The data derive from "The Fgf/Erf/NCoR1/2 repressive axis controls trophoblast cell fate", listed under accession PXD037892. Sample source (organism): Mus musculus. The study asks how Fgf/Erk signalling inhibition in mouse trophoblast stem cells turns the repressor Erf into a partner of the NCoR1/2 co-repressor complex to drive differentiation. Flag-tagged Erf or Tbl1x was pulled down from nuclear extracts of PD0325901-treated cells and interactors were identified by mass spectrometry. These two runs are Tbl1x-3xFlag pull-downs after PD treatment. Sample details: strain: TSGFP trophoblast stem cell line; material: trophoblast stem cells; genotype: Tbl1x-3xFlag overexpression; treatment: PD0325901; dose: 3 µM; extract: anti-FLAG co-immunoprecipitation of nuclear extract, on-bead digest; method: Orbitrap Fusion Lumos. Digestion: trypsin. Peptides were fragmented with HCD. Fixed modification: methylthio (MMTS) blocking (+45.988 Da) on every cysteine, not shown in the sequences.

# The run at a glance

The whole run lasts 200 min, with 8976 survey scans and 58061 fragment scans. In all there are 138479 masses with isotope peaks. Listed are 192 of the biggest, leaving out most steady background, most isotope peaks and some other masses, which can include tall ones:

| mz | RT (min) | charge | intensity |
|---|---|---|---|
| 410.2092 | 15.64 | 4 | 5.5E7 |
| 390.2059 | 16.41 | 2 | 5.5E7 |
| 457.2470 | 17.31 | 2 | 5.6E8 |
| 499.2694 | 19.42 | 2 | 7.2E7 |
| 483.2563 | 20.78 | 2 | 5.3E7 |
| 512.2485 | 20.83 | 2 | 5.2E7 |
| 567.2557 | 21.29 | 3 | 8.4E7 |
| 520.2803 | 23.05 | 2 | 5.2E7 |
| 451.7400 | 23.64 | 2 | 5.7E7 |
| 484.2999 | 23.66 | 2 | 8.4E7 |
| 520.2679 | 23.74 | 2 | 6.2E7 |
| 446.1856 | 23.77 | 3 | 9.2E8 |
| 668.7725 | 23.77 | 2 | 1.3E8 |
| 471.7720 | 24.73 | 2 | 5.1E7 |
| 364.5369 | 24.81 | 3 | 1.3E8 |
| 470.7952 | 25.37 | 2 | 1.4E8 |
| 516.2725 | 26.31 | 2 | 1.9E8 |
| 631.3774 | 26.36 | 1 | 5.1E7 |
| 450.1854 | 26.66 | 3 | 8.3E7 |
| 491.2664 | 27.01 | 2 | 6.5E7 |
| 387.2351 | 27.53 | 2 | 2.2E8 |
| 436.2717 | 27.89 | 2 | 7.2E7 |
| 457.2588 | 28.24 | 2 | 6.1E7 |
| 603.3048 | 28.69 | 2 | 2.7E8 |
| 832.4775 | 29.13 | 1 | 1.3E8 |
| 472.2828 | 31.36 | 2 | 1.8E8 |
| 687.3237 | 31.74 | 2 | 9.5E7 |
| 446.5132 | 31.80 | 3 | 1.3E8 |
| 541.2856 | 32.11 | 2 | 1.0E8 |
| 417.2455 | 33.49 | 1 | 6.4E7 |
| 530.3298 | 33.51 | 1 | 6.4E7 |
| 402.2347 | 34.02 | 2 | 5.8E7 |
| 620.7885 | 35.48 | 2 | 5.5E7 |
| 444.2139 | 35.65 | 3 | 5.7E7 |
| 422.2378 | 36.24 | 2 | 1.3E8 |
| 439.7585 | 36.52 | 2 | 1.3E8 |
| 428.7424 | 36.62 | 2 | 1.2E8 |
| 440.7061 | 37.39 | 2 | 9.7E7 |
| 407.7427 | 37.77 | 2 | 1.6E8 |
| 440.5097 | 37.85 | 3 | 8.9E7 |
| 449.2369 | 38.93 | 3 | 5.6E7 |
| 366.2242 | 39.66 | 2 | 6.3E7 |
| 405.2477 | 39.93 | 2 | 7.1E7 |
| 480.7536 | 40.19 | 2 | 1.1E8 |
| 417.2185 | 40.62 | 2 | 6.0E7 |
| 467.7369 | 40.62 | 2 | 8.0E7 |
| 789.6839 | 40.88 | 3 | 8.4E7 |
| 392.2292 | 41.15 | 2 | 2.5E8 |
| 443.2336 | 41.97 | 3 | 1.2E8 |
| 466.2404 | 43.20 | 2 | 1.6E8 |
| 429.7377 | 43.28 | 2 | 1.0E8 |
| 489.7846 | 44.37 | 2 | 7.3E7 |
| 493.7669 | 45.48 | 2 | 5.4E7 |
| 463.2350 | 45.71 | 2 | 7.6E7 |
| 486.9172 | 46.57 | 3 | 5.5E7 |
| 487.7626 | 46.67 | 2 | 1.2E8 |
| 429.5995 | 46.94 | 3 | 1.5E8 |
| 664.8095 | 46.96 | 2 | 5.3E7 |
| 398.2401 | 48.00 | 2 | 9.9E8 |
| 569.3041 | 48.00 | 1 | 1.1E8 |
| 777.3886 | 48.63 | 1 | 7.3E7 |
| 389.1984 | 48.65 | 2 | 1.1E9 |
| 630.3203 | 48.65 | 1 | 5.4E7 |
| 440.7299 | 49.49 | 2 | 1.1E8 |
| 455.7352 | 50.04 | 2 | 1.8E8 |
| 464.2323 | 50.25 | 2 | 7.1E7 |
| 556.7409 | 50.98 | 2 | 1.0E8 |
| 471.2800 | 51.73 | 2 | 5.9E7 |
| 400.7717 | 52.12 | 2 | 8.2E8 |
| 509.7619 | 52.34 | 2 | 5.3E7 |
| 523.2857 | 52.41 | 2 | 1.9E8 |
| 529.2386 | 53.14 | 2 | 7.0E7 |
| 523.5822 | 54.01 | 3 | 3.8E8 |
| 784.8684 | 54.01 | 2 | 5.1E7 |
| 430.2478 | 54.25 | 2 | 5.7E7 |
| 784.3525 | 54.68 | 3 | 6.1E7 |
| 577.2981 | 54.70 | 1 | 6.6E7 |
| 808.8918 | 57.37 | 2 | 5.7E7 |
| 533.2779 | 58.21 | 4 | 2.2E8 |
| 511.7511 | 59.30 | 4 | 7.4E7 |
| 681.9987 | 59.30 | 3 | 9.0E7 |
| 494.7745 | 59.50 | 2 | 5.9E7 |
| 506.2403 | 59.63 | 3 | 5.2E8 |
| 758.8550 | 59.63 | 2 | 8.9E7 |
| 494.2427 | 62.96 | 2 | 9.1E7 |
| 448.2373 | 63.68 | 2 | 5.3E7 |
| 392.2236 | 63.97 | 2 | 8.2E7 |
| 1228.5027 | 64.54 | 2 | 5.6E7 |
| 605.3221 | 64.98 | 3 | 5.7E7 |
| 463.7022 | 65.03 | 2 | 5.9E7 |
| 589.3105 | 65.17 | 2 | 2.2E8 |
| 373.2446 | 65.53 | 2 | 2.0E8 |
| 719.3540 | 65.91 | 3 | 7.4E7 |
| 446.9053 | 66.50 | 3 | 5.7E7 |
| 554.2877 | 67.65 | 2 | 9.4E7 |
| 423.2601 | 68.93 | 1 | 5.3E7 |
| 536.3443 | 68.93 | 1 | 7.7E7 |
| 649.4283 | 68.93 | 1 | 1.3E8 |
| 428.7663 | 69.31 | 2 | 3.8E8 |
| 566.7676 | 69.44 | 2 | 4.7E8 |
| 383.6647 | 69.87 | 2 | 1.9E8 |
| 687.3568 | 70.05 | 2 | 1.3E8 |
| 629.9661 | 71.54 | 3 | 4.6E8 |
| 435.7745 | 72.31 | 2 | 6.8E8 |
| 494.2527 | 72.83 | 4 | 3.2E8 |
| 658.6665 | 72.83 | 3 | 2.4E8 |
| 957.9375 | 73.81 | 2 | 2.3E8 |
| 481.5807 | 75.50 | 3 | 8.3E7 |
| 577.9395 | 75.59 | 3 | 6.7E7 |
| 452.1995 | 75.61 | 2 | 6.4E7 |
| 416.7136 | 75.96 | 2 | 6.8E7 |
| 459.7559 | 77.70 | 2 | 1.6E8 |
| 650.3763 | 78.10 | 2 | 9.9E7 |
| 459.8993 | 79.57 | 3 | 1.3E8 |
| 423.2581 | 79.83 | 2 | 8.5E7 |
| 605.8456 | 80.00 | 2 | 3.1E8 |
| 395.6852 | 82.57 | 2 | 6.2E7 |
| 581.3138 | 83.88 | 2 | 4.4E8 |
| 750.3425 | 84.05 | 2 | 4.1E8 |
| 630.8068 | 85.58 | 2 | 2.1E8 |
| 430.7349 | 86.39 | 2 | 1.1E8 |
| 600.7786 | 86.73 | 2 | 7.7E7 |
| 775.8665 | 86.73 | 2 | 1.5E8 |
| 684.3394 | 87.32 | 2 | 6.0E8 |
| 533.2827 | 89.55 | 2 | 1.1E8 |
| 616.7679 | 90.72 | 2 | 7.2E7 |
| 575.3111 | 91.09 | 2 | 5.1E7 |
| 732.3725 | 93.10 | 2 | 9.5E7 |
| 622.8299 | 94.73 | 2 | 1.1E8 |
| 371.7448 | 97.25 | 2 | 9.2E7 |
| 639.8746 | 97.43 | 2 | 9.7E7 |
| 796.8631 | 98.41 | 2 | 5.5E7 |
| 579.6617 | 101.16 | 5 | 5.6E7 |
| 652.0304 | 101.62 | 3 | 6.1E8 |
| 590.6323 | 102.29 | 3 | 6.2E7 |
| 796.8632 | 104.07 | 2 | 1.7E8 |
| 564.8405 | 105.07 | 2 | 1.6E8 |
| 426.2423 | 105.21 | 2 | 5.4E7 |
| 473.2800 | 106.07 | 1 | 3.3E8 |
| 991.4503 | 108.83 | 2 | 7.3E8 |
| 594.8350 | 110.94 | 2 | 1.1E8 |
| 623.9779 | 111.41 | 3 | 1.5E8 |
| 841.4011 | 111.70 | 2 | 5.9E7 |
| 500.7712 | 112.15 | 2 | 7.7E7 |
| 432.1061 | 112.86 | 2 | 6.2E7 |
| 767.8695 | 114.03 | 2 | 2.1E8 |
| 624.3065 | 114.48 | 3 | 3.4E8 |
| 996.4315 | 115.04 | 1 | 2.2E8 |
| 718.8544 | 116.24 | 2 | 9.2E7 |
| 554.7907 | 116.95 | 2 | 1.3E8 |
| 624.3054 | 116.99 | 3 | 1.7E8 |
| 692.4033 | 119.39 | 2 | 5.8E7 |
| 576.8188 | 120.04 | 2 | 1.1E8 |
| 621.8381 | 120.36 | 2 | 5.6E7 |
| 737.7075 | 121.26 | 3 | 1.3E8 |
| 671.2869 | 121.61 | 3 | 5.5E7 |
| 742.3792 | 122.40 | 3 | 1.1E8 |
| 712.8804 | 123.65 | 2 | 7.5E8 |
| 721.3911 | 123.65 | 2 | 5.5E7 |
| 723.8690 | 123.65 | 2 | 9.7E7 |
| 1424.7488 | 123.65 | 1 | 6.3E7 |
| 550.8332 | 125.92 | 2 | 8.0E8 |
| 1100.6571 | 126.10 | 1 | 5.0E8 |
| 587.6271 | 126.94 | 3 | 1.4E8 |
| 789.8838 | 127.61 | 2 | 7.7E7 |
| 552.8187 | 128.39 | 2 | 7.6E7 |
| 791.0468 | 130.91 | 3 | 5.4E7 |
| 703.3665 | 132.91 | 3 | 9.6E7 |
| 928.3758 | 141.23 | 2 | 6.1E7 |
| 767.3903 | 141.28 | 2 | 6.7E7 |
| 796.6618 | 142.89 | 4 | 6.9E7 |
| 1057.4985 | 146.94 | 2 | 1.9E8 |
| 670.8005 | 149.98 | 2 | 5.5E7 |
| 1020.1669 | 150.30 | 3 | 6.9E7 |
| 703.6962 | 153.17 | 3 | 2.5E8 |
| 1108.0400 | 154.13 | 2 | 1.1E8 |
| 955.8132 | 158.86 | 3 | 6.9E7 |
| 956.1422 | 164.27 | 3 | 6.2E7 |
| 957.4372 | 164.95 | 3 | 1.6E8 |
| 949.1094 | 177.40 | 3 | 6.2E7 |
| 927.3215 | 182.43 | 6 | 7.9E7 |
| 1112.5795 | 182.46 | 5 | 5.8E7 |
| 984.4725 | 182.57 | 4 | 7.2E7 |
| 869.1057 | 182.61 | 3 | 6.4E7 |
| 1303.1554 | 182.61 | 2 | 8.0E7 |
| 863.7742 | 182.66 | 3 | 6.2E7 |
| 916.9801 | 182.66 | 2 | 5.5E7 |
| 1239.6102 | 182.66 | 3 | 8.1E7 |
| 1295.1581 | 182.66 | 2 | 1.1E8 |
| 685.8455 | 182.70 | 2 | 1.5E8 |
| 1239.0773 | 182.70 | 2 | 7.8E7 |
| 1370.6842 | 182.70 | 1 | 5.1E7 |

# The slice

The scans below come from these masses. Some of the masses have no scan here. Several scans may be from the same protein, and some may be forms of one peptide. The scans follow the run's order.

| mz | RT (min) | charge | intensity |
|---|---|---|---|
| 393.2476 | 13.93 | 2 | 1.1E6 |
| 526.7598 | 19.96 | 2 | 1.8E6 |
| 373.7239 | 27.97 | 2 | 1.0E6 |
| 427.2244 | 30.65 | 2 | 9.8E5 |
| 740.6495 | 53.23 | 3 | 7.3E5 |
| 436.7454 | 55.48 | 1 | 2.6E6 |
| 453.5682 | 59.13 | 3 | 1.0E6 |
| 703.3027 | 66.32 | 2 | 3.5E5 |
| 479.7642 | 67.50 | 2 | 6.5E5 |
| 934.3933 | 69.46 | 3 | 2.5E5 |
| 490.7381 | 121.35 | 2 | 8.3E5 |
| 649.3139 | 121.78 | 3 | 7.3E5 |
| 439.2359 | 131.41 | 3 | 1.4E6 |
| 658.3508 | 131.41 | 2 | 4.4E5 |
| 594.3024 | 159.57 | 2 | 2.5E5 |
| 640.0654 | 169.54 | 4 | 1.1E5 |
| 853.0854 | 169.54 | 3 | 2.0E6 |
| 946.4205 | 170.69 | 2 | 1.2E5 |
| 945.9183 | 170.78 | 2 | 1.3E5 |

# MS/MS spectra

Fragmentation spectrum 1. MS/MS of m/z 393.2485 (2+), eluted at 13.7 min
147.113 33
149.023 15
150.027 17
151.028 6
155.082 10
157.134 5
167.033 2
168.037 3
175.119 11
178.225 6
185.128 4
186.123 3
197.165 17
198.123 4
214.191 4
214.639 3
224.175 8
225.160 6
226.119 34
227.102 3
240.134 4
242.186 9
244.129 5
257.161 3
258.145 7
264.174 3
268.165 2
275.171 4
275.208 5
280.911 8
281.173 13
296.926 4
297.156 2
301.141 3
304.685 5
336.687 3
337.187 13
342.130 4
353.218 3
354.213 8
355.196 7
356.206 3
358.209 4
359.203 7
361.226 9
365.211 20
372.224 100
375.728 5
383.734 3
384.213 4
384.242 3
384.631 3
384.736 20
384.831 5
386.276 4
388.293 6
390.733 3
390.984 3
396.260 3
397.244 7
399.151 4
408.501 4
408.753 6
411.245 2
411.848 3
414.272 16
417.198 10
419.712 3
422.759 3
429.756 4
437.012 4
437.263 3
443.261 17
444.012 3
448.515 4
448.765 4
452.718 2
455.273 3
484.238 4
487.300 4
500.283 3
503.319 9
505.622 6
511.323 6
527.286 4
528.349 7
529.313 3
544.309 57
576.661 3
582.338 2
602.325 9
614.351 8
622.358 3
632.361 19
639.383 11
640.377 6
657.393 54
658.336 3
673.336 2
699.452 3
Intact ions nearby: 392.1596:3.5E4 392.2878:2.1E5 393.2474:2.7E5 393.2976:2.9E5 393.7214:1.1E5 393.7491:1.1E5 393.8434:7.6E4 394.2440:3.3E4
Proposed peptide: KLTAPQK
Estimated probability: 99%
Marked peaks:
- y1, 147.113
- int. PQ-CO, 198.123
- a2, 214.191
- b2-H2O, 224.175
- b2-NH3, 225.160
- int. PQ, 226.119
- b2, 242.186
- y2-H2O, 257.161
- y2-NH3, 258.145
- y2, 275.171
- int. APQ, 297.156
- y3-H2O, 354.213
- y3-NH3, 355.196
- y3, 372.224
- prec-H2O++, 384.242
- prec-NH3++, 384.736
- a4, 386.276
- b4-H2O, 396.260
- b4-NH3, 397.244
- b4, 414.272
- y4, 443.261
- b5, 511.323
- y5-NH3, 527.286
- y5, 544.309
- b6-NH3, 622.358
- b6, 639.383
- y6, 657.393

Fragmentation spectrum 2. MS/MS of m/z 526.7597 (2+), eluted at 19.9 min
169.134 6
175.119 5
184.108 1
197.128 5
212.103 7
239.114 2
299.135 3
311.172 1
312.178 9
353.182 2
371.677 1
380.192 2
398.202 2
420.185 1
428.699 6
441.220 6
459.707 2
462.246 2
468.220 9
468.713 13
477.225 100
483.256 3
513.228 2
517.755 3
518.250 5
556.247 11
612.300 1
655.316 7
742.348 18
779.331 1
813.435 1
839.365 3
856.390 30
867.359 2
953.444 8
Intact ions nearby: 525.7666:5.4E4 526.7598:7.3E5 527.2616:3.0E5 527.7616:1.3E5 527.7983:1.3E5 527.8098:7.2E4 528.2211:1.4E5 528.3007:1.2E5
Proposed peptide: VPNSVDEHR
Estimated probability: 99%
Marked peaks:
- a2, 169.134
- y1, 175.119
- int. PN-CO, 184.108
- b2, 197.128
- int. PN, 212.103
- int. PNS, 299.135
- b3, 311.172
- y2, 312.178
- y6++, 371.677
- b4-H2O, 380.192
- b4, 398.202
- y7-NH3++, 420.185
- y7++, 428.699
- y3, 441.220
- y8-H2O++, 468.220
- y8-NH3++, 468.713
- y8++, 477.225
- int. PNSVD, 513.228
- prec-H2O++, 517.755
- prec-NH3++, 518.250
- y4, 556.247
- b6, 612.300
- y5, 655.316
- y6, 742.348
- y7-NH3, 839.365
- y7, 856.390
- y8, 953.444

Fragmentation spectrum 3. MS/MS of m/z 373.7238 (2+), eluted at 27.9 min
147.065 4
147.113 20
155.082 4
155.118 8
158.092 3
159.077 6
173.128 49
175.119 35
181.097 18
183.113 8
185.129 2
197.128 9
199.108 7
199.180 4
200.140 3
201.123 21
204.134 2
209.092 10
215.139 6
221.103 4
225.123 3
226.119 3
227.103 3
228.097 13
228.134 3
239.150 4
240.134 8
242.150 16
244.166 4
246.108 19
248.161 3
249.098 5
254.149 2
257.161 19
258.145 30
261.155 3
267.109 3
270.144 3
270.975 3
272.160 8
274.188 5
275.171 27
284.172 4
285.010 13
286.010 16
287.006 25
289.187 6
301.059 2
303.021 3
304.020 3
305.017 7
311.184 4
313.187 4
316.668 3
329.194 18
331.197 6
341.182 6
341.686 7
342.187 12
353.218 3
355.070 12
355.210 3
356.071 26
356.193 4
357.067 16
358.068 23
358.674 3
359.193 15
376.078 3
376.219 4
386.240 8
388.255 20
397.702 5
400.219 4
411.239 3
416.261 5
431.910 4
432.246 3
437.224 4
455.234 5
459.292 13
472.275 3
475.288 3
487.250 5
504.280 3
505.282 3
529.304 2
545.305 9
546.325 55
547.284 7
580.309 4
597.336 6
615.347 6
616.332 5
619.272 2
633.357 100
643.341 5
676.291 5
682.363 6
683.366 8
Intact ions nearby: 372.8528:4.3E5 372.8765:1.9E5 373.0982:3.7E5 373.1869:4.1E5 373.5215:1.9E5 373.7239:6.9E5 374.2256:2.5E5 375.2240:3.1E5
Proposed peptide: LSSALQK
Estimated probability: 99%
Marked peaks:
- y1, 147.113
- a2, 173.128
- b2-H2O, 183.113
- b2, 201.123
- int. SSA-H2O, 228.097
- int. SSA, 246.108
- int. SAL-H2O, 254.149
- y2-H2O, 257.161
- y2-NH3, 258.145
- b3-H2O, 270.144
- int. SAL, 272.160
- y2, 275.171
- int. ALQ, 313.187
- a4, 331.197
- b4-H2O, 341.182
- b4, 359.193
- y3, 388.255
- int. SALQ, 400.219
- y4, 459.292
- b5, 472.275
- y5, 546.325
- y6-H2O, 615.347
- y6-NH3, 616.332
- y6, 633.357

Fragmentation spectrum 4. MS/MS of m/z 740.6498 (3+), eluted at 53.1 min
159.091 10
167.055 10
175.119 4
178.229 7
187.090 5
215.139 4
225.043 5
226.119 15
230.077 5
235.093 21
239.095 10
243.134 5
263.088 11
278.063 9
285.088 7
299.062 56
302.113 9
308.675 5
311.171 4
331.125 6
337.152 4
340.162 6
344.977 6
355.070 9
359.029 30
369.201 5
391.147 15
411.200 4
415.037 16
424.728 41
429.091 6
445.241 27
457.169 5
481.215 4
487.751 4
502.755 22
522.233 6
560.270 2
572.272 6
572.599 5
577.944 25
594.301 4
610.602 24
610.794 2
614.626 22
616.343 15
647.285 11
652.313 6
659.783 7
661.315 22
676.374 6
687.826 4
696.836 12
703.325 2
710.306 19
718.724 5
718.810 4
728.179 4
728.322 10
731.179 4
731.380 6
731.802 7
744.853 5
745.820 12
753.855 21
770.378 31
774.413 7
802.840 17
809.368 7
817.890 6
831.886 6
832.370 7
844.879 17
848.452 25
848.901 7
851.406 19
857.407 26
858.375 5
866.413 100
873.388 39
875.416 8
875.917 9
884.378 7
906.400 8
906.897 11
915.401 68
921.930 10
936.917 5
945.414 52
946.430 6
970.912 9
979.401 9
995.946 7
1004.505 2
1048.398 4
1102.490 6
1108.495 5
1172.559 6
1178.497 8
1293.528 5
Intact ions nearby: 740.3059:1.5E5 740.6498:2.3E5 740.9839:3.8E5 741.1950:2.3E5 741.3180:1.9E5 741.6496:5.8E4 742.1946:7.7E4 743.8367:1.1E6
Proposed peptide: GGDTGSGCGPGRPEGDSAPAATTR
Estimated probability: 90%
Marked peaks:
- y1, 175.119
- b3, 230.077
- y6++, 308.675
- b4, 331.125
- b6-H2O, 457.169
- y6, 616.343
- y16++, 770.378
- y8, 774.413
- y17++, 844.879
- y18++, 873.388
- y20++, 945.414
- y21++, 995.946
- b12, 1048.398
- y12, 1172.559

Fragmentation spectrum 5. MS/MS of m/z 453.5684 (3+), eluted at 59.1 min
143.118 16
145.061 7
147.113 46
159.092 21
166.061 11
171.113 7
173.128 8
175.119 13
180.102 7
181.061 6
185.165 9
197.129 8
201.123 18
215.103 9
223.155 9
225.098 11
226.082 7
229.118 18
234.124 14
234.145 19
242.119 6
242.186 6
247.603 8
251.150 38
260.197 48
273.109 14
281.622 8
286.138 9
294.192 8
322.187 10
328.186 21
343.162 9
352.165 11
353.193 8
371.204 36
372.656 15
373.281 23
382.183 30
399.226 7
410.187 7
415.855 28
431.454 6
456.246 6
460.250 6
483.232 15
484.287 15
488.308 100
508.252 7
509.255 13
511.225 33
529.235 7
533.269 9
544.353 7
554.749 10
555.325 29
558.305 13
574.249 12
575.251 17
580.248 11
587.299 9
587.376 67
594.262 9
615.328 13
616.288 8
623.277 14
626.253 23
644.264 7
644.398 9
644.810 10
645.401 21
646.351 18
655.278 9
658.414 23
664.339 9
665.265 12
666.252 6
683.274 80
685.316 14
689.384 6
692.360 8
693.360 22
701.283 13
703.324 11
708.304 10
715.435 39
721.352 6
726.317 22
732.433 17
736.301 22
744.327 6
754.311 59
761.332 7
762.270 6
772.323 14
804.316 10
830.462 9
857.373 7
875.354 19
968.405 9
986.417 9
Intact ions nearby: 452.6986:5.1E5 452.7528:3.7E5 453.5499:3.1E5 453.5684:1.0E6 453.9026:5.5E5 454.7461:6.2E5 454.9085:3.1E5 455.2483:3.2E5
Proposed peptide: ENREN[Deamidated]GAVDIIK
Estimated probability: 99%
Marked peaks:
- int. AV-CO, 143.118
- y1, 147.113
- int. AV, 171.113
- int. DI-CO, 201.123
- int. VD, 215.103
- b2-H2O, 226.082
- int. DI, 229.118
- y2-H2O, 242.186
- y2, 260.197
- int. AVD, 286.138
- y5++, 294.192
- int. VDI, 328.186
- int. N[Deamidated]GAV, 343.162
- y3, 373.281
- b3-H2O, 382.183
- int. AVDI, 399.226
- y4, 488.308
- b4-H2O, 511.225
- b4, 529.235
- y10++, 558.305
- y5, 587.376
- y11++, 615.328
- b5-H2O, 626.253
- b5, 644.264
- y6, 658.414
- b6-H2O, 683.274
- b6, 701.283
- y7, 715.435
- a7, 744.327
- b7-H2O, 754.311
- b7, 772.323
- y8, 830.462
- b9-H2O, 968.405
- b9, 986.417

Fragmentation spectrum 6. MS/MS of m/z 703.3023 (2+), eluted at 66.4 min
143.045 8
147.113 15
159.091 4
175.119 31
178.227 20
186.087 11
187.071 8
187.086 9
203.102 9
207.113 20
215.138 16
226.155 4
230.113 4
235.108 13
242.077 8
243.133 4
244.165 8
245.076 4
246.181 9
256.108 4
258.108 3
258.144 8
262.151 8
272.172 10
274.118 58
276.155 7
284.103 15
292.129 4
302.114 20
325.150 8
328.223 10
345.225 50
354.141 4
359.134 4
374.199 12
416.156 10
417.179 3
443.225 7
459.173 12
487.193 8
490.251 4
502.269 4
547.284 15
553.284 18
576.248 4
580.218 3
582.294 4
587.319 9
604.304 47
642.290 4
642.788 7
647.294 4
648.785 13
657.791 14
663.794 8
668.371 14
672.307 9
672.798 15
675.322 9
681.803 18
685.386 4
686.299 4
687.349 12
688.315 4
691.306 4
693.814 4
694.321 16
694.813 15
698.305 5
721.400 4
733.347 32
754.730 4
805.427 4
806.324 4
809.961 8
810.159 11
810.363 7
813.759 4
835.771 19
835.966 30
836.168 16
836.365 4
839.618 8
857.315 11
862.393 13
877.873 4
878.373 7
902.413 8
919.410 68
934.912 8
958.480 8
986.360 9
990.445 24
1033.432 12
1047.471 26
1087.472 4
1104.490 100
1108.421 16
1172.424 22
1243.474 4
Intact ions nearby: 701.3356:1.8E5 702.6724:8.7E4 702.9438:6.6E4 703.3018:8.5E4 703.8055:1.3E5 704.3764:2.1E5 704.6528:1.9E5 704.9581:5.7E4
Proposed peptide: DWGGAGEEGPSTSR
Estimated probability: 99%
Marked peaks:
- W immonium, 159.091
- y1, 175.119
- int. GGA, 186.087
- int. AGE, 258.108
- y2, 262.151
- a2, 274.118
- b2-H2O, 284.103
- b2, 302.114
- b3, 359.134
- b4, 416.156
- b5, 487.193
- y5, 547.284
- y6, 604.304
- y7, 733.347
- y8, 862.393
- y9, 919.410
- y10, 990.445
- y11, 1047.471
- y12-NH3, 1087.472
- y12, 1104.490

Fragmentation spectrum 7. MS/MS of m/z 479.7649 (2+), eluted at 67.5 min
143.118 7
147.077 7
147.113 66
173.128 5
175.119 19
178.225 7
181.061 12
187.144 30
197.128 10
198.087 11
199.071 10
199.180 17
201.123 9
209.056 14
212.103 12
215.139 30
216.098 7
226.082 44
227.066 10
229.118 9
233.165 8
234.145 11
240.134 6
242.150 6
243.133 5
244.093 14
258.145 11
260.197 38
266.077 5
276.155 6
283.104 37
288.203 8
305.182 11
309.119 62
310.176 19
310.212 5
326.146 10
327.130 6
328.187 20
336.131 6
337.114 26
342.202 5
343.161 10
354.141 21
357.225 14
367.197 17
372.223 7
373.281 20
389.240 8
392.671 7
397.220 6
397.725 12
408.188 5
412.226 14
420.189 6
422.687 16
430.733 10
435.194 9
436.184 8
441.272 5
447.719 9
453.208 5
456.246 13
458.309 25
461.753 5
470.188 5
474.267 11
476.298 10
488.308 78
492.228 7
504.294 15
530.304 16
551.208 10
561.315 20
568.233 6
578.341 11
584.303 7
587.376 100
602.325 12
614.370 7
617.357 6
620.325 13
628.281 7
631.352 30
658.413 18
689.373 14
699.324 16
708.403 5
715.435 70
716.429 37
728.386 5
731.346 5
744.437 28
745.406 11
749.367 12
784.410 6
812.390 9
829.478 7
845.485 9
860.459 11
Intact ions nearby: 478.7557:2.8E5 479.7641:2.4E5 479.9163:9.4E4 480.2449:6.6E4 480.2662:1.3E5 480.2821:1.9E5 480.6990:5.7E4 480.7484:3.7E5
Against scan 5, the neutral mass is about 400.17 Da lighter. The peaks in common include that scan's y1, y2, y3, y4, y5, y6 and y7. Moved by the same mass: scan 5's b5 to 244.093 (b2 here).
Proposed peptide: ENGAVDIIK
Estimated probability: 99%
Marked peaks:
- y1, 147.113
- a2, 216.098
- b2-H2O, 226.082
- b2-NH3, 227.066
- b2, 244.093
- y2, 260.197
- b3-H2O, 283.104
- int. VDI, 328.187
- int. DII, 342.202
- int. GAVD, 343.161
- b4-H2O, 354.141
- y3, 373.281
- int. VDII, 441.272
- b5-H2O, 453.208
- y4, 488.308
- b6-H2O, 568.233
- y5, 587.376
- y6, 658.413
- b7, 699.324
- y7, 715.435
- y8, 829.478

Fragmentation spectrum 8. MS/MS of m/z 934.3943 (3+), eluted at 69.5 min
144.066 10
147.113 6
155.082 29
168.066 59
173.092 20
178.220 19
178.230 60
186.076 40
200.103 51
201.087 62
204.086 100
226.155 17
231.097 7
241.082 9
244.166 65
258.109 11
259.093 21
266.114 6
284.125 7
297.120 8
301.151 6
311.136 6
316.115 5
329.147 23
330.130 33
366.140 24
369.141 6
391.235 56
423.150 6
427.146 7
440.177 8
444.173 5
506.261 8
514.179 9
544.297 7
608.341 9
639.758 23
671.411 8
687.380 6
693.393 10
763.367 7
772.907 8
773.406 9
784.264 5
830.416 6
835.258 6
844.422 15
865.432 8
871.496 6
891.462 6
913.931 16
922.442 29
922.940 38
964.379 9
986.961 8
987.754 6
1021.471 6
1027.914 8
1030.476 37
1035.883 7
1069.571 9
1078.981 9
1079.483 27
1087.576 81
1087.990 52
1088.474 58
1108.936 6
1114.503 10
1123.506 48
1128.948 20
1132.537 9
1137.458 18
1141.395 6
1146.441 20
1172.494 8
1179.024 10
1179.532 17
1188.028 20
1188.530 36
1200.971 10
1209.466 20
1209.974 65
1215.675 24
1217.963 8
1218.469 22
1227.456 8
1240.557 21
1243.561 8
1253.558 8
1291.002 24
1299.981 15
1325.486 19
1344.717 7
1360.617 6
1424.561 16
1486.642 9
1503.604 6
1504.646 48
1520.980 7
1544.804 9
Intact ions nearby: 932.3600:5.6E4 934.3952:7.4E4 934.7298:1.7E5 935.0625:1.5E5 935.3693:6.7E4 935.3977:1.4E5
Proposed peptide: GAAEEADSEDS[Phospho]DAEEKPVKQEDFPK
Estimated probability: 95%
Marked peaks:
- y1, 147.113
- b3, 200.103
- y2-H2O, 226.155
- y2, 244.166
- a4, 301.151
- b4-H2O, 311.136
- int. EAD, 316.115
- b4, 329.147
- int. AEE, 330.130
- y3, 391.235
- b5-H2O, 440.177
- y4, 506.261
- y9++, 544.297
- y10++, 608.341
- y6, 763.367
- y13++, 772.907
- y13++ M+1, 773.406
- y14++, 830.416
- y7, 891.462
- y15++, 913.931
- y16-H3PO4++, 922.442
- y16-H3PO4++ M+1, 922.940
- y17-H3PO4++, 986.961
- y18-H3PO4++, 1030.476
- y9-H2O, 1069.571
- y18++, 1079.483
- y9, 1087.576
- y19-H3PO4++, 1087.990
- y20-H3PO4++, 1123.506
- y20++, 1172.494
- y21-H3PO4++, 1188.028
- y21-H3PO4++ M+1, 1188.530
- y10, 1215.675
- y11, 1344.717
- y13, 1544.804

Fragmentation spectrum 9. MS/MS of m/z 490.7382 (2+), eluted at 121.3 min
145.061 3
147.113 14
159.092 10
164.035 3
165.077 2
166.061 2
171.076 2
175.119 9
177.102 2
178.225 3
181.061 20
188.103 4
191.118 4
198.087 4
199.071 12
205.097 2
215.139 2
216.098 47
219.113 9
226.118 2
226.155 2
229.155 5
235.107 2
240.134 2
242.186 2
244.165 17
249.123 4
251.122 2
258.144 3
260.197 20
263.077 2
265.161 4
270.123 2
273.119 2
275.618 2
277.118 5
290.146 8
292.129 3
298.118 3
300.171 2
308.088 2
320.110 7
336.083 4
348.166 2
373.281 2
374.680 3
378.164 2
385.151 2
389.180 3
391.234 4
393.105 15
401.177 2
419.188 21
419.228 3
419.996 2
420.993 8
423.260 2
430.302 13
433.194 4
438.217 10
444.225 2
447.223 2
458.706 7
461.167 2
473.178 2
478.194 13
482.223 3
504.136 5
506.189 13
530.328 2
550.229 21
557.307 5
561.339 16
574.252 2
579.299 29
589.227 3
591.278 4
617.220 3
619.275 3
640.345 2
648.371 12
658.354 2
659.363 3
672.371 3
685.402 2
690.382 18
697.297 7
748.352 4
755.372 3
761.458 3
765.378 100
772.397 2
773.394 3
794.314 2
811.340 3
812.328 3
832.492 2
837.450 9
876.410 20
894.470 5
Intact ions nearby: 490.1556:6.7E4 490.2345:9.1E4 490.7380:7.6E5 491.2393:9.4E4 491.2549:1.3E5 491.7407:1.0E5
Proposed peptide: SQWCGIIK
Estimated probability: 99%
Marked peaks:
- y1, 147.113
- W immonium, 159.092
- a2, 188.103
- b2-H2O, 198.087
- b2-NH3, 199.071
- b2, 216.098
- y2-H2O, 242.186
- y2, 260.197
- int. WC-CO, 308.088
- int. CGI, 320.110
- int. WC, 336.083
- y3, 373.281
- y6-NH3++, 374.680
- b3-NH3, 385.151
- int. WCG, 393.105
- y4, 430.302
- int. CGII, 433.194
- y7++, 447.223
- prec-NH3++, 482.223
- int. WCGI, 506.189
- y5, 579.299
- y6-NH3, 748.352
- y6, 765.378
- y7-NH3, 876.410
Apparently also in the isolation window: KEWLTNFMEDR, charge 3, m/z 490.23; its peaks: y1 175.119, b2 258.144, y2 290.146, y3 419.188, b3 444.225, y4 550.229, b4 557.307, b5 658.354, y5 697.297, b6 772.397, y6 811.340

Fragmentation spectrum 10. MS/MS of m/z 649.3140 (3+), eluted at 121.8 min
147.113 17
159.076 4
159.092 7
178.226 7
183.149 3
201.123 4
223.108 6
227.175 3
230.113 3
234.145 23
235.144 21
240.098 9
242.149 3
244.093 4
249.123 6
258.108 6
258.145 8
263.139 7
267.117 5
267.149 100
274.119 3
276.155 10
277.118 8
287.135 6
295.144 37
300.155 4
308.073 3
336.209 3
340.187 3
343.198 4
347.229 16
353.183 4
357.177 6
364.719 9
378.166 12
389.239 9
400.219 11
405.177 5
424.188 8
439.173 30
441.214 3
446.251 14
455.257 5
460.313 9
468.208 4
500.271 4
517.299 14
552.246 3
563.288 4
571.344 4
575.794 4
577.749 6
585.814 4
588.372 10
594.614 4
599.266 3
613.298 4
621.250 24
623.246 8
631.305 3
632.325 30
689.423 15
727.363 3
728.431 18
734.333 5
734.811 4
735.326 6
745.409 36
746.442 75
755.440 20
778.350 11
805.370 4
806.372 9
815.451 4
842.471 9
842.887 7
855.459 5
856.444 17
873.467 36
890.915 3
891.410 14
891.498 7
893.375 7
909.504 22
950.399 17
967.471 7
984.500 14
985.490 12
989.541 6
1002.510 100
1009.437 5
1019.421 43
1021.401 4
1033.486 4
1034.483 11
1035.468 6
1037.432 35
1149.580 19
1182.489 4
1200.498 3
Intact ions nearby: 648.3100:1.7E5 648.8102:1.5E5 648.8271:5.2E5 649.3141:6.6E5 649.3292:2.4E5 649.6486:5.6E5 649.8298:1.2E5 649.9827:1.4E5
Proposed peptide: DWHPLEDGSYGTQIISK
Estimated probability: 99%
Marked peaks:
- y1, 147.113
- W immonium, 159.092
- y2, 234.145
- a2, 274.119
- int. GTQ, 287.135
- y6-H2O++, 336.209
- int. PLE, 340.187
- int. TQI, 343.198
- y3, 347.229
- y7-H2O++, 364.719
- int. GTQI, 400.219
- b3, 439.173
- y8-H2O++, 446.251
- y8++, 455.257
- y4, 460.313
- y5-NH3, 571.344
- y11-H2O++, 575.794
- y5, 588.372
- int. PLEDGS, 599.266
- y6, 689.423
- y7-H2O, 728.431
- b13-H2O++, 734.811
- y7, 746.442
- b6, 778.350
- b16-H2O++, 891.410
- y8-H2O, 891.498
- b7, 893.375
- y8, 909.504
- b8, 950.399
- a9, 1009.437
- b9-H2O, 1019.421
- b9, 1037.432
- b10-H2O, 1182.489
- b10, 1200.498
Apparently also in the isolation window: FFEQLDQIEK, charge 2, m/z 648.83; its peaks: y2 276.155, b2 295.144, y3 389.239, b3 424.188, y4 517.299, b4 552.246, y5 632.325, y6 745.409, y7 873.467, y8 1002.510, y9 1149.580

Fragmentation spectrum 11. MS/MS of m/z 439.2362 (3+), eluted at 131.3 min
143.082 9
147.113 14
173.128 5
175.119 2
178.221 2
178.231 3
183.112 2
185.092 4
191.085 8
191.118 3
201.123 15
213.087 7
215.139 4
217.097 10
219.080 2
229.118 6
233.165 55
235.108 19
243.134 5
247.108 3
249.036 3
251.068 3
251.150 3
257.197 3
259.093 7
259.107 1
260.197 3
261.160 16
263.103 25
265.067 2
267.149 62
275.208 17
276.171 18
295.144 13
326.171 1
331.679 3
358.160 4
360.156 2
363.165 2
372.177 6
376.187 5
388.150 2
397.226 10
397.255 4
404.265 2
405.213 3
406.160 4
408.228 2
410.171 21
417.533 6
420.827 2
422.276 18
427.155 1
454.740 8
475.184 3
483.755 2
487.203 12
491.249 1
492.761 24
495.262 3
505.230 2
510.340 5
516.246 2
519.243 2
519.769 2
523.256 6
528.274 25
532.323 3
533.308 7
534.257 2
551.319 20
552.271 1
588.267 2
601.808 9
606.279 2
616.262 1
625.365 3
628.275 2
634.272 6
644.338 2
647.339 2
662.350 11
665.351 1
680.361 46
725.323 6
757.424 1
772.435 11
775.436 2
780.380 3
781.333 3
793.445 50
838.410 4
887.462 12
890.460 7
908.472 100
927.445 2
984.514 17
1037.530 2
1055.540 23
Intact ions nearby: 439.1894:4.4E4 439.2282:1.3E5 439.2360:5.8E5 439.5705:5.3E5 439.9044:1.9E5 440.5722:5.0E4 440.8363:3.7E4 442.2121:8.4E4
Proposed peptide: IFFDIEEFKK
Estimated probability: 99%
Marked peaks:
- y1, 147.113
- int. IE-CO, 215.139
- int. DI, 229.118
- a2, 233.165
- int. FD-CO, 235.108
- int. IE, 243.134
- y2-H2O, 257.197
- int. EE, 259.093
- b2, 261.160
- int. FD, 263.103
- int. FF-CO, 267.149
- y2, 275.208
- int. FK, 276.171
- int. FF, 295.144
- y5-H2O++, 331.679
- int. DIE, 358.160
- int. IEE, 372.177
- int. FDI, 376.187
- int. EEF-H2O, 388.150
- y6++, 397.226
- y3-H2O, 404.265
- int. EFK, 405.213
- int. EEF, 406.160
- b3, 408.228
- int. FFD, 410.171
- y3, 422.276
- y7++, 454.740
- int. DIEE, 487.203
- a4, 495.262
- int. FDIE, 505.230
- int. IEEF, 519.243
- b4, 523.256
- y8++, 528.274
- y4-H2O, 533.308
- int. EEFK, 534.257
- y4, 551.319
- y9++, 601.808
- y5-H2O, 662.350
- y5, 680.361
- y6-H2O, 775.436
- y6, 793.445
- y7-H2O, 890.460
- y7, 908.472
- y8-H2O, 1037.530
- y8, 1055.540
Apparently also in the isolation window: ISMPDFDLHLK, charge 3, m/z 439.23; its peaks: b2 201.123, y2 260.197, y3 397.255, y4 510.340, y5 625.365, y6 772.435, y7 887.462, y8 984.514

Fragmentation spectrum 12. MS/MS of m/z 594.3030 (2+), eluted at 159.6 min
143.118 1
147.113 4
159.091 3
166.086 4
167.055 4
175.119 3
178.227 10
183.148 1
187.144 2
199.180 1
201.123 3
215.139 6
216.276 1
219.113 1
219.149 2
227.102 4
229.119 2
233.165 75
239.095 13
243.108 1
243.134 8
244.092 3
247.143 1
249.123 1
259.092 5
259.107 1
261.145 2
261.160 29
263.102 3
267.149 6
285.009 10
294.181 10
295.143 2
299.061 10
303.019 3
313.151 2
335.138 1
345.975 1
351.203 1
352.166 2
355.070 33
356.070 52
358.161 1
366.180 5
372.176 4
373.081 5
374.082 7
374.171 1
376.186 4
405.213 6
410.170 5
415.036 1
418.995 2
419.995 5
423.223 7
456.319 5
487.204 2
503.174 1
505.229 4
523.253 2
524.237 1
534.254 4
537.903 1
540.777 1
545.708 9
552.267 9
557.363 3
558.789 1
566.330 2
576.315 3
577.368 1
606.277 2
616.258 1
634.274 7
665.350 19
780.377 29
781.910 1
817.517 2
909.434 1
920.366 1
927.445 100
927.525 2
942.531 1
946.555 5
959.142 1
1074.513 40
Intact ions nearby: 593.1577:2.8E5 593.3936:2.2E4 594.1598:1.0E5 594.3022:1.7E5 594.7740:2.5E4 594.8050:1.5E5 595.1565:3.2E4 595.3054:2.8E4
Compared with scan 11, the neutral mass is about 128.10 Da lighter. Shared peaks include that scan's b2, b4 and y1. Moved by the same mass: scan 11's y3 to 294.181 (y2 here), y4 to 423.223 (y3 here), y5 to 552.267 (y4 here), y6 to 665.350 (y5 here), y7 to 780.377 (y6 here).
Proposed peptide: IFFDIEEFK
Estimated probability: 99%
Marked peaks:
- y1, 147.113
- int. DI-CO, 201.123
- int. IE-CO, 215.139
- int. DI, 229.119
- a2, 233.165
- int. IE, 243.134
- int. EE, 259.092
- b2, 261.160
- int. FD, 263.102
- int. FF-CO, 267.149
- y2, 294.181
- int. FF, 295.143
- int. DIE, 358.161
- int. IEE, 372.176
- int. FDI, 376.186
- y3-H2O, 405.213
- int. FFD, 410.170
- y3, 423.223
- int. DIEE, 487.204
- int. FDIE, 505.229
- b4, 523.253
- y4-H2O, 534.254
- y4, 552.267
- y5, 665.350
- y6, 780.377
- y7-H2O, 909.434
- y7, 927.445
- y8, 1074.513

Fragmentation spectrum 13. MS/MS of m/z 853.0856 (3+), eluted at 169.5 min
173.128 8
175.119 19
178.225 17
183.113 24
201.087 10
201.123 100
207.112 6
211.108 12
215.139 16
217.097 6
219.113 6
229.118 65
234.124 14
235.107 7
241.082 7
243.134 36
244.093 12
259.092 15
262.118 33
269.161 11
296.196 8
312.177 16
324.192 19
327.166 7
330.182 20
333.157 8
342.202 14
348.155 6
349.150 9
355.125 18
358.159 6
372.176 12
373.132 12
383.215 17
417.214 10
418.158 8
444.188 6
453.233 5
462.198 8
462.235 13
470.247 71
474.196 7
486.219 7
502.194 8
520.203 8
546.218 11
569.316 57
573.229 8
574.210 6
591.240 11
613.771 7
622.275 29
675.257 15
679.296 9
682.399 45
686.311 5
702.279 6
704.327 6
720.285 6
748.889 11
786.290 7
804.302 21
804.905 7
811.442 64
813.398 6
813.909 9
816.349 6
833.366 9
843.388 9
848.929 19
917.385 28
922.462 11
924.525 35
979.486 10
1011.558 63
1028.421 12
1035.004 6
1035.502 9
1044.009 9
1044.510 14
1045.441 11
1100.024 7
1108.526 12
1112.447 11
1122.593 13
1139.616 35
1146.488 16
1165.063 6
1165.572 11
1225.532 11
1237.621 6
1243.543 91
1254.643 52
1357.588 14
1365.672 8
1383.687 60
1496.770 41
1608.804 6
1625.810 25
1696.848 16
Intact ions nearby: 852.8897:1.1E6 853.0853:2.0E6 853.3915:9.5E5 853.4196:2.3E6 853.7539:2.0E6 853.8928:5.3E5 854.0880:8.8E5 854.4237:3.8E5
Proposed peptide: EVIEENFAELEDQSLEIVSAHR
Estimated probability: 99%
Marked peaks:
- y1, 175.119
- int. AE, 201.087
- a2, 201.123
- b2-H2O, 211.108
- int. IE-CO, 215.139
- int. FA, 219.113
- b2, 229.118
- int. NF-CO, 234.124
- int. EE-H2O, 241.082
- int. IE, 243.134
- int. EN, 244.093
- int. EE, 259.092
- int. NF, 262.118
- y2, 312.177
- b3-H2O, 324.192
- int. NFA, 333.157
- b3, 342.202
- int. FAE, 348.155
- int. LED, 358.159
- int. IEE, 372.176
- y3, 383.215
- b4-H2O, 453.233
- int. ENFA, 462.198
- y4, 470.247
- int. IEEN, 486.219
- int. EENF, 520.203
- y5, 569.316
- y6, 682.399
- y13++, 748.889
- y7, 811.442
- b7-H2O, 843.388
- y15++, 848.929
- y16++, 922.462
- y8, 924.525
- y17++, 979.486
- y9, 1011.558
- y18-H2O++, 1035.004
- y18-H2O++ M+1, 1035.502
- y18++, 1044.009
- y18++ M+1, 1044.510
- y19++, 1108.526
- y10-NH3, 1122.593
- y10, 1139.616
- y20++, 1165.063
- y20++ M+1, 1165.572
- y11-NH3, 1237.621
- y11, 1254.643
- y12-H2O, 1365.672
- y12, 1383.687
- y13, 1496.770
- y14, 1625.810
- y15, 1696.848
Apparently also in the isolation window: LSFNPTQLEEQCHI, charge 2, m/z 852.89; its peaks: y2 269.161, y3 418.158, b4 462.235, y4 546.218, y5 675.257, y6 804.302, y7 917.385, y8 1045.441, y9 1146.488, y10 1243.543, y11 1357.588

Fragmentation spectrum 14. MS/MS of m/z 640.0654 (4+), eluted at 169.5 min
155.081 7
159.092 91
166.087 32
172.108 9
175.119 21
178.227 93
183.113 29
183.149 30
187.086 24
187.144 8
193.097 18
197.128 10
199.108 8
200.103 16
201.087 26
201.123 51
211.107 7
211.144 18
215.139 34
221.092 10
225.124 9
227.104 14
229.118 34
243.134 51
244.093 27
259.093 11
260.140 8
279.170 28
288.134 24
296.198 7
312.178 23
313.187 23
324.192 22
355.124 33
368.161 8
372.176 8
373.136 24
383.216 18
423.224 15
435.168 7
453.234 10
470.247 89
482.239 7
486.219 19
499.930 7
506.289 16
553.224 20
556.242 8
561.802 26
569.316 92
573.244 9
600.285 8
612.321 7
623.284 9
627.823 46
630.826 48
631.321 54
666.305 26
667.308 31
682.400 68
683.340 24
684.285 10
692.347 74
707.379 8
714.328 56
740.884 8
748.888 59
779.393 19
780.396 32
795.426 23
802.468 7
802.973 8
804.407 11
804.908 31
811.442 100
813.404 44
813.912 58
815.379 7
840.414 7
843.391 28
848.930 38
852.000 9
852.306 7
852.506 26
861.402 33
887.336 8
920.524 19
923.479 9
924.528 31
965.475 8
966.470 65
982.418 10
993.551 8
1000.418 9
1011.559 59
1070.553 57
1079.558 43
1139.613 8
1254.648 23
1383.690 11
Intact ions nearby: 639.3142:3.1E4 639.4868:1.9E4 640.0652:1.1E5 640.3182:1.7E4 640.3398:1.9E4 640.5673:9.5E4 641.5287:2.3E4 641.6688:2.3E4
Same neutral mass as scan 13, at another charge and at about the same time. Shared peaks include that scan's y7, y8, y9, y10, y11, y12, y13++ and y15++.
Proposed peptide: EVIEENFAELEDQSLEIVSAHR
Estimated probability: 99%
Marked peaks:
- y1, 175.119
- int. AE, 201.087
- a2, 201.123
- b2-H2O, 211.107
- int. IE-CO, 215.139
- int. IE-H2O, 225.124
- b2, 229.118
- int. IE, 243.134
- int. EN, 244.093
- int. EE, 259.093
- y2, 312.178
- b3-H2O, 324.192
- int. EEN-H2O, 355.124
- int. IEE, 372.176
- int. EEN, 373.136
- y3, 383.216
- b4-H2O, 453.234
- y4, 470.247
- int. IEEN, 486.219
- y9++, 506.289
- y10-NH3++, 561.802
- y5, 569.316
- b5, 600.285
- y11++, 627.823
- y6, 682.400
- y12-H2O++, 683.340
- y12++, 692.347
- b6, 714.328
- y13++, 748.888
- y14-H2O++, 804.407
- y7, 811.442
- y14++, 813.404
- y14++ M+1, 813.912
- y15-NH3++, 840.414
- b7-H2O, 843.391
- y15++, 848.930
- b7, 861.402
- y8, 924.528
- y9-H2O, 993.551
- y9, 1011.559
- y10, 1139.613
- y11, 1254.648
- y12, 1383.690

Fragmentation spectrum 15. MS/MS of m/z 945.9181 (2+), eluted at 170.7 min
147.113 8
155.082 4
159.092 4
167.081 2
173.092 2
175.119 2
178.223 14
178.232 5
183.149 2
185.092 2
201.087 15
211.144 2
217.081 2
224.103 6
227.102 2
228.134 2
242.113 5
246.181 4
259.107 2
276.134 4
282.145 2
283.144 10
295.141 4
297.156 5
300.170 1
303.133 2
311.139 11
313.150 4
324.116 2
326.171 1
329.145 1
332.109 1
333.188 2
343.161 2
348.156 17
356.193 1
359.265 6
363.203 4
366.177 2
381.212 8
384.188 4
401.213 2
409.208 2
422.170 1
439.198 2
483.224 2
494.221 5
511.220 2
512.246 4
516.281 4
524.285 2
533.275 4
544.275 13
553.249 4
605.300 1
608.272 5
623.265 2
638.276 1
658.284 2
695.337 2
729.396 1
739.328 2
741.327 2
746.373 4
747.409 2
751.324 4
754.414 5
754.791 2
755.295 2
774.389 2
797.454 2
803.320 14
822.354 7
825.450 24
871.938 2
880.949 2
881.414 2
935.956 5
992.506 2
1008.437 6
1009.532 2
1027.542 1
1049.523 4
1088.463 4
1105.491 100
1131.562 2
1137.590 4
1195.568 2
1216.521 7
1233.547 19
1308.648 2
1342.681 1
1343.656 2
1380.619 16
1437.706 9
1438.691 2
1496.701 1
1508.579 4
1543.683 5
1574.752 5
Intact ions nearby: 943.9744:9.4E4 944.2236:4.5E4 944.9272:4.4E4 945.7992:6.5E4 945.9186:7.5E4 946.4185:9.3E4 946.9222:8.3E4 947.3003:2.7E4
Proposed peptide: AEFYFQPWAQEAVCR
Estimated probability: 99%
Marked peaks:
- W immonium, 159.092
- a2, 173.092
- y1, 175.119
- b2, 201.087
- int. FQ, 276.134
- int. FY-CO, 283.144
- int. FY, 311.139
- y2, 324.116
- int. AQE, 329.145
- b3, 348.156
- int. YFQ, 439.198
- a4, 483.224
- y4, 494.221
- b4, 511.220
- y9++, 553.249
- y10-H2O++, 608.272
- y5, 623.265
- b5, 658.284
- y6, 751.324
- y7, 822.354
- y8, 1008.437
- y9-NH3, 1088.463
- y9, 1105.491
- y10-NH3, 1216.521
- y10, 1233.547
- y11, 1380.619
- y12, 1543.683

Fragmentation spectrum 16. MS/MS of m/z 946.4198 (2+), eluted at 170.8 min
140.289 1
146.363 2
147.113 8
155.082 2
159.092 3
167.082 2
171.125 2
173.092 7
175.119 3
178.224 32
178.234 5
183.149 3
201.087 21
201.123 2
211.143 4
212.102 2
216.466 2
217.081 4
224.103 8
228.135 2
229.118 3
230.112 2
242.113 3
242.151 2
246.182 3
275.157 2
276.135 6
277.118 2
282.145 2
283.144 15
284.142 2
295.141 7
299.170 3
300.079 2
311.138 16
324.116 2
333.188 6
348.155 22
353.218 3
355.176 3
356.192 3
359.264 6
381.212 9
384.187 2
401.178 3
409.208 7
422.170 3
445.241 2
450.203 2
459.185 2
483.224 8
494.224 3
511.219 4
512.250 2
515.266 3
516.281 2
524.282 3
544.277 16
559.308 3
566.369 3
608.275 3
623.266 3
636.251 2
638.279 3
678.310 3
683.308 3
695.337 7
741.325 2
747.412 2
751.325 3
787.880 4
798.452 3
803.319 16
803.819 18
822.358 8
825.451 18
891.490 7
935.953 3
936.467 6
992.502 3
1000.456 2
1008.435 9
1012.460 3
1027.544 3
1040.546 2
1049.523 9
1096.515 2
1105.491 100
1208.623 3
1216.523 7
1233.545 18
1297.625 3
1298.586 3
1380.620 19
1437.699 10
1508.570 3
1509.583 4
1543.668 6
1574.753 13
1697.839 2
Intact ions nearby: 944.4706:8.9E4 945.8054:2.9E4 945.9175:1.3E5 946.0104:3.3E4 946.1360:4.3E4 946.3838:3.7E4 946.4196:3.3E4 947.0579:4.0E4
Proposed peptide: AEFYFQPWAQEAVCR with an M+1 precursor
Estimated probability: 99%
Marked peaks:
- W immonium, 159.092
- a2, 173.092
- y1, 175.119
- b2, 201.087
- y2, 324.116
- b3, 348.155
- int. PWA, 355.176
- a4, 483.224
- y4, 494.224
- b4, 511.219
- y10-H2O++, 608.275
- y5, 623.266
- y6, 751.325
- y7, 822.358
- y8, 1008.435
- y9, 1105.491
- y10-NH3, 1216.523
- y10, 1233.545
- y11, 1380.620
- y12, 1543.668

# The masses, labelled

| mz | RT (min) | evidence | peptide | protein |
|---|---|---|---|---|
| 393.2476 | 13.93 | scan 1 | KLTAPQK | Tfip11 |
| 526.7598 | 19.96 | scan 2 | VPNSVDEHR | L1td1 |
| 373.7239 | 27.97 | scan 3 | LSSALQK | Tfip11 |
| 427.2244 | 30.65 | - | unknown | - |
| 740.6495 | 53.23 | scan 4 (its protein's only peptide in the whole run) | GGDTGSGCGPGRPEGDSAPAATTR | Vcf1 (rests on one peptide) |
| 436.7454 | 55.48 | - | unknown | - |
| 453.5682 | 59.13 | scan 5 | ENREN[Deamidated]GAVDIIK | L1td1 |
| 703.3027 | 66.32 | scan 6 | DWGGAGEEGPSTSR | Nsmce3 |
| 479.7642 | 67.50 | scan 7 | ENGAVDIIK | L1td1 |
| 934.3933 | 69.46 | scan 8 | GAAEEADSEDS[Phospho]DAEEKPVKQEDFPK | Tfip11 |
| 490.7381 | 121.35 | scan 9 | SQWCGIIK | L1td1 |
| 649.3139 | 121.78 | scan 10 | DWHPLEDGSYGTQIISK | Tfip11 |
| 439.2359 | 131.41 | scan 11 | IFFDIEEFKK | L1td1 |
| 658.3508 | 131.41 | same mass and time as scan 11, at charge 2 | IFFDIEEFKK | L1td1 |
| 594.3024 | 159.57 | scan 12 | IFFDIEEFK | L1td1 |
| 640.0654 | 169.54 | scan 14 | EVIEENFAELEDQSLEIVSAHR | L1td1 |
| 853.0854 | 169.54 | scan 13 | EVIEENFAELEDQSLEIVSAHR | L1td1 |
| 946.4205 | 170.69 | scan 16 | AEFYFQPWAQEAVCR with an M+1 precursor | Smarcd1 |
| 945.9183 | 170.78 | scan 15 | AEFYFQPWAQEAVCR | Smarcd1 |

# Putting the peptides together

- Scans 1, 3, 8 and 10: 4 peptides of Tuftelin-interacting protein 11 (Tfip11, Q9ERA6). These scans cover residues 89-113, 256-262, 439-455 and 575-581 of its 838 residues.
- Scans 2, 5, 7, 9, 11, 12, 13 and 14: 7 peptides of LINE-1 type transposase domain-containing protein 1 (L1td1, Q587J6). These scans cover residues 630-672, 723-730 and 757-766 of its 782 residues.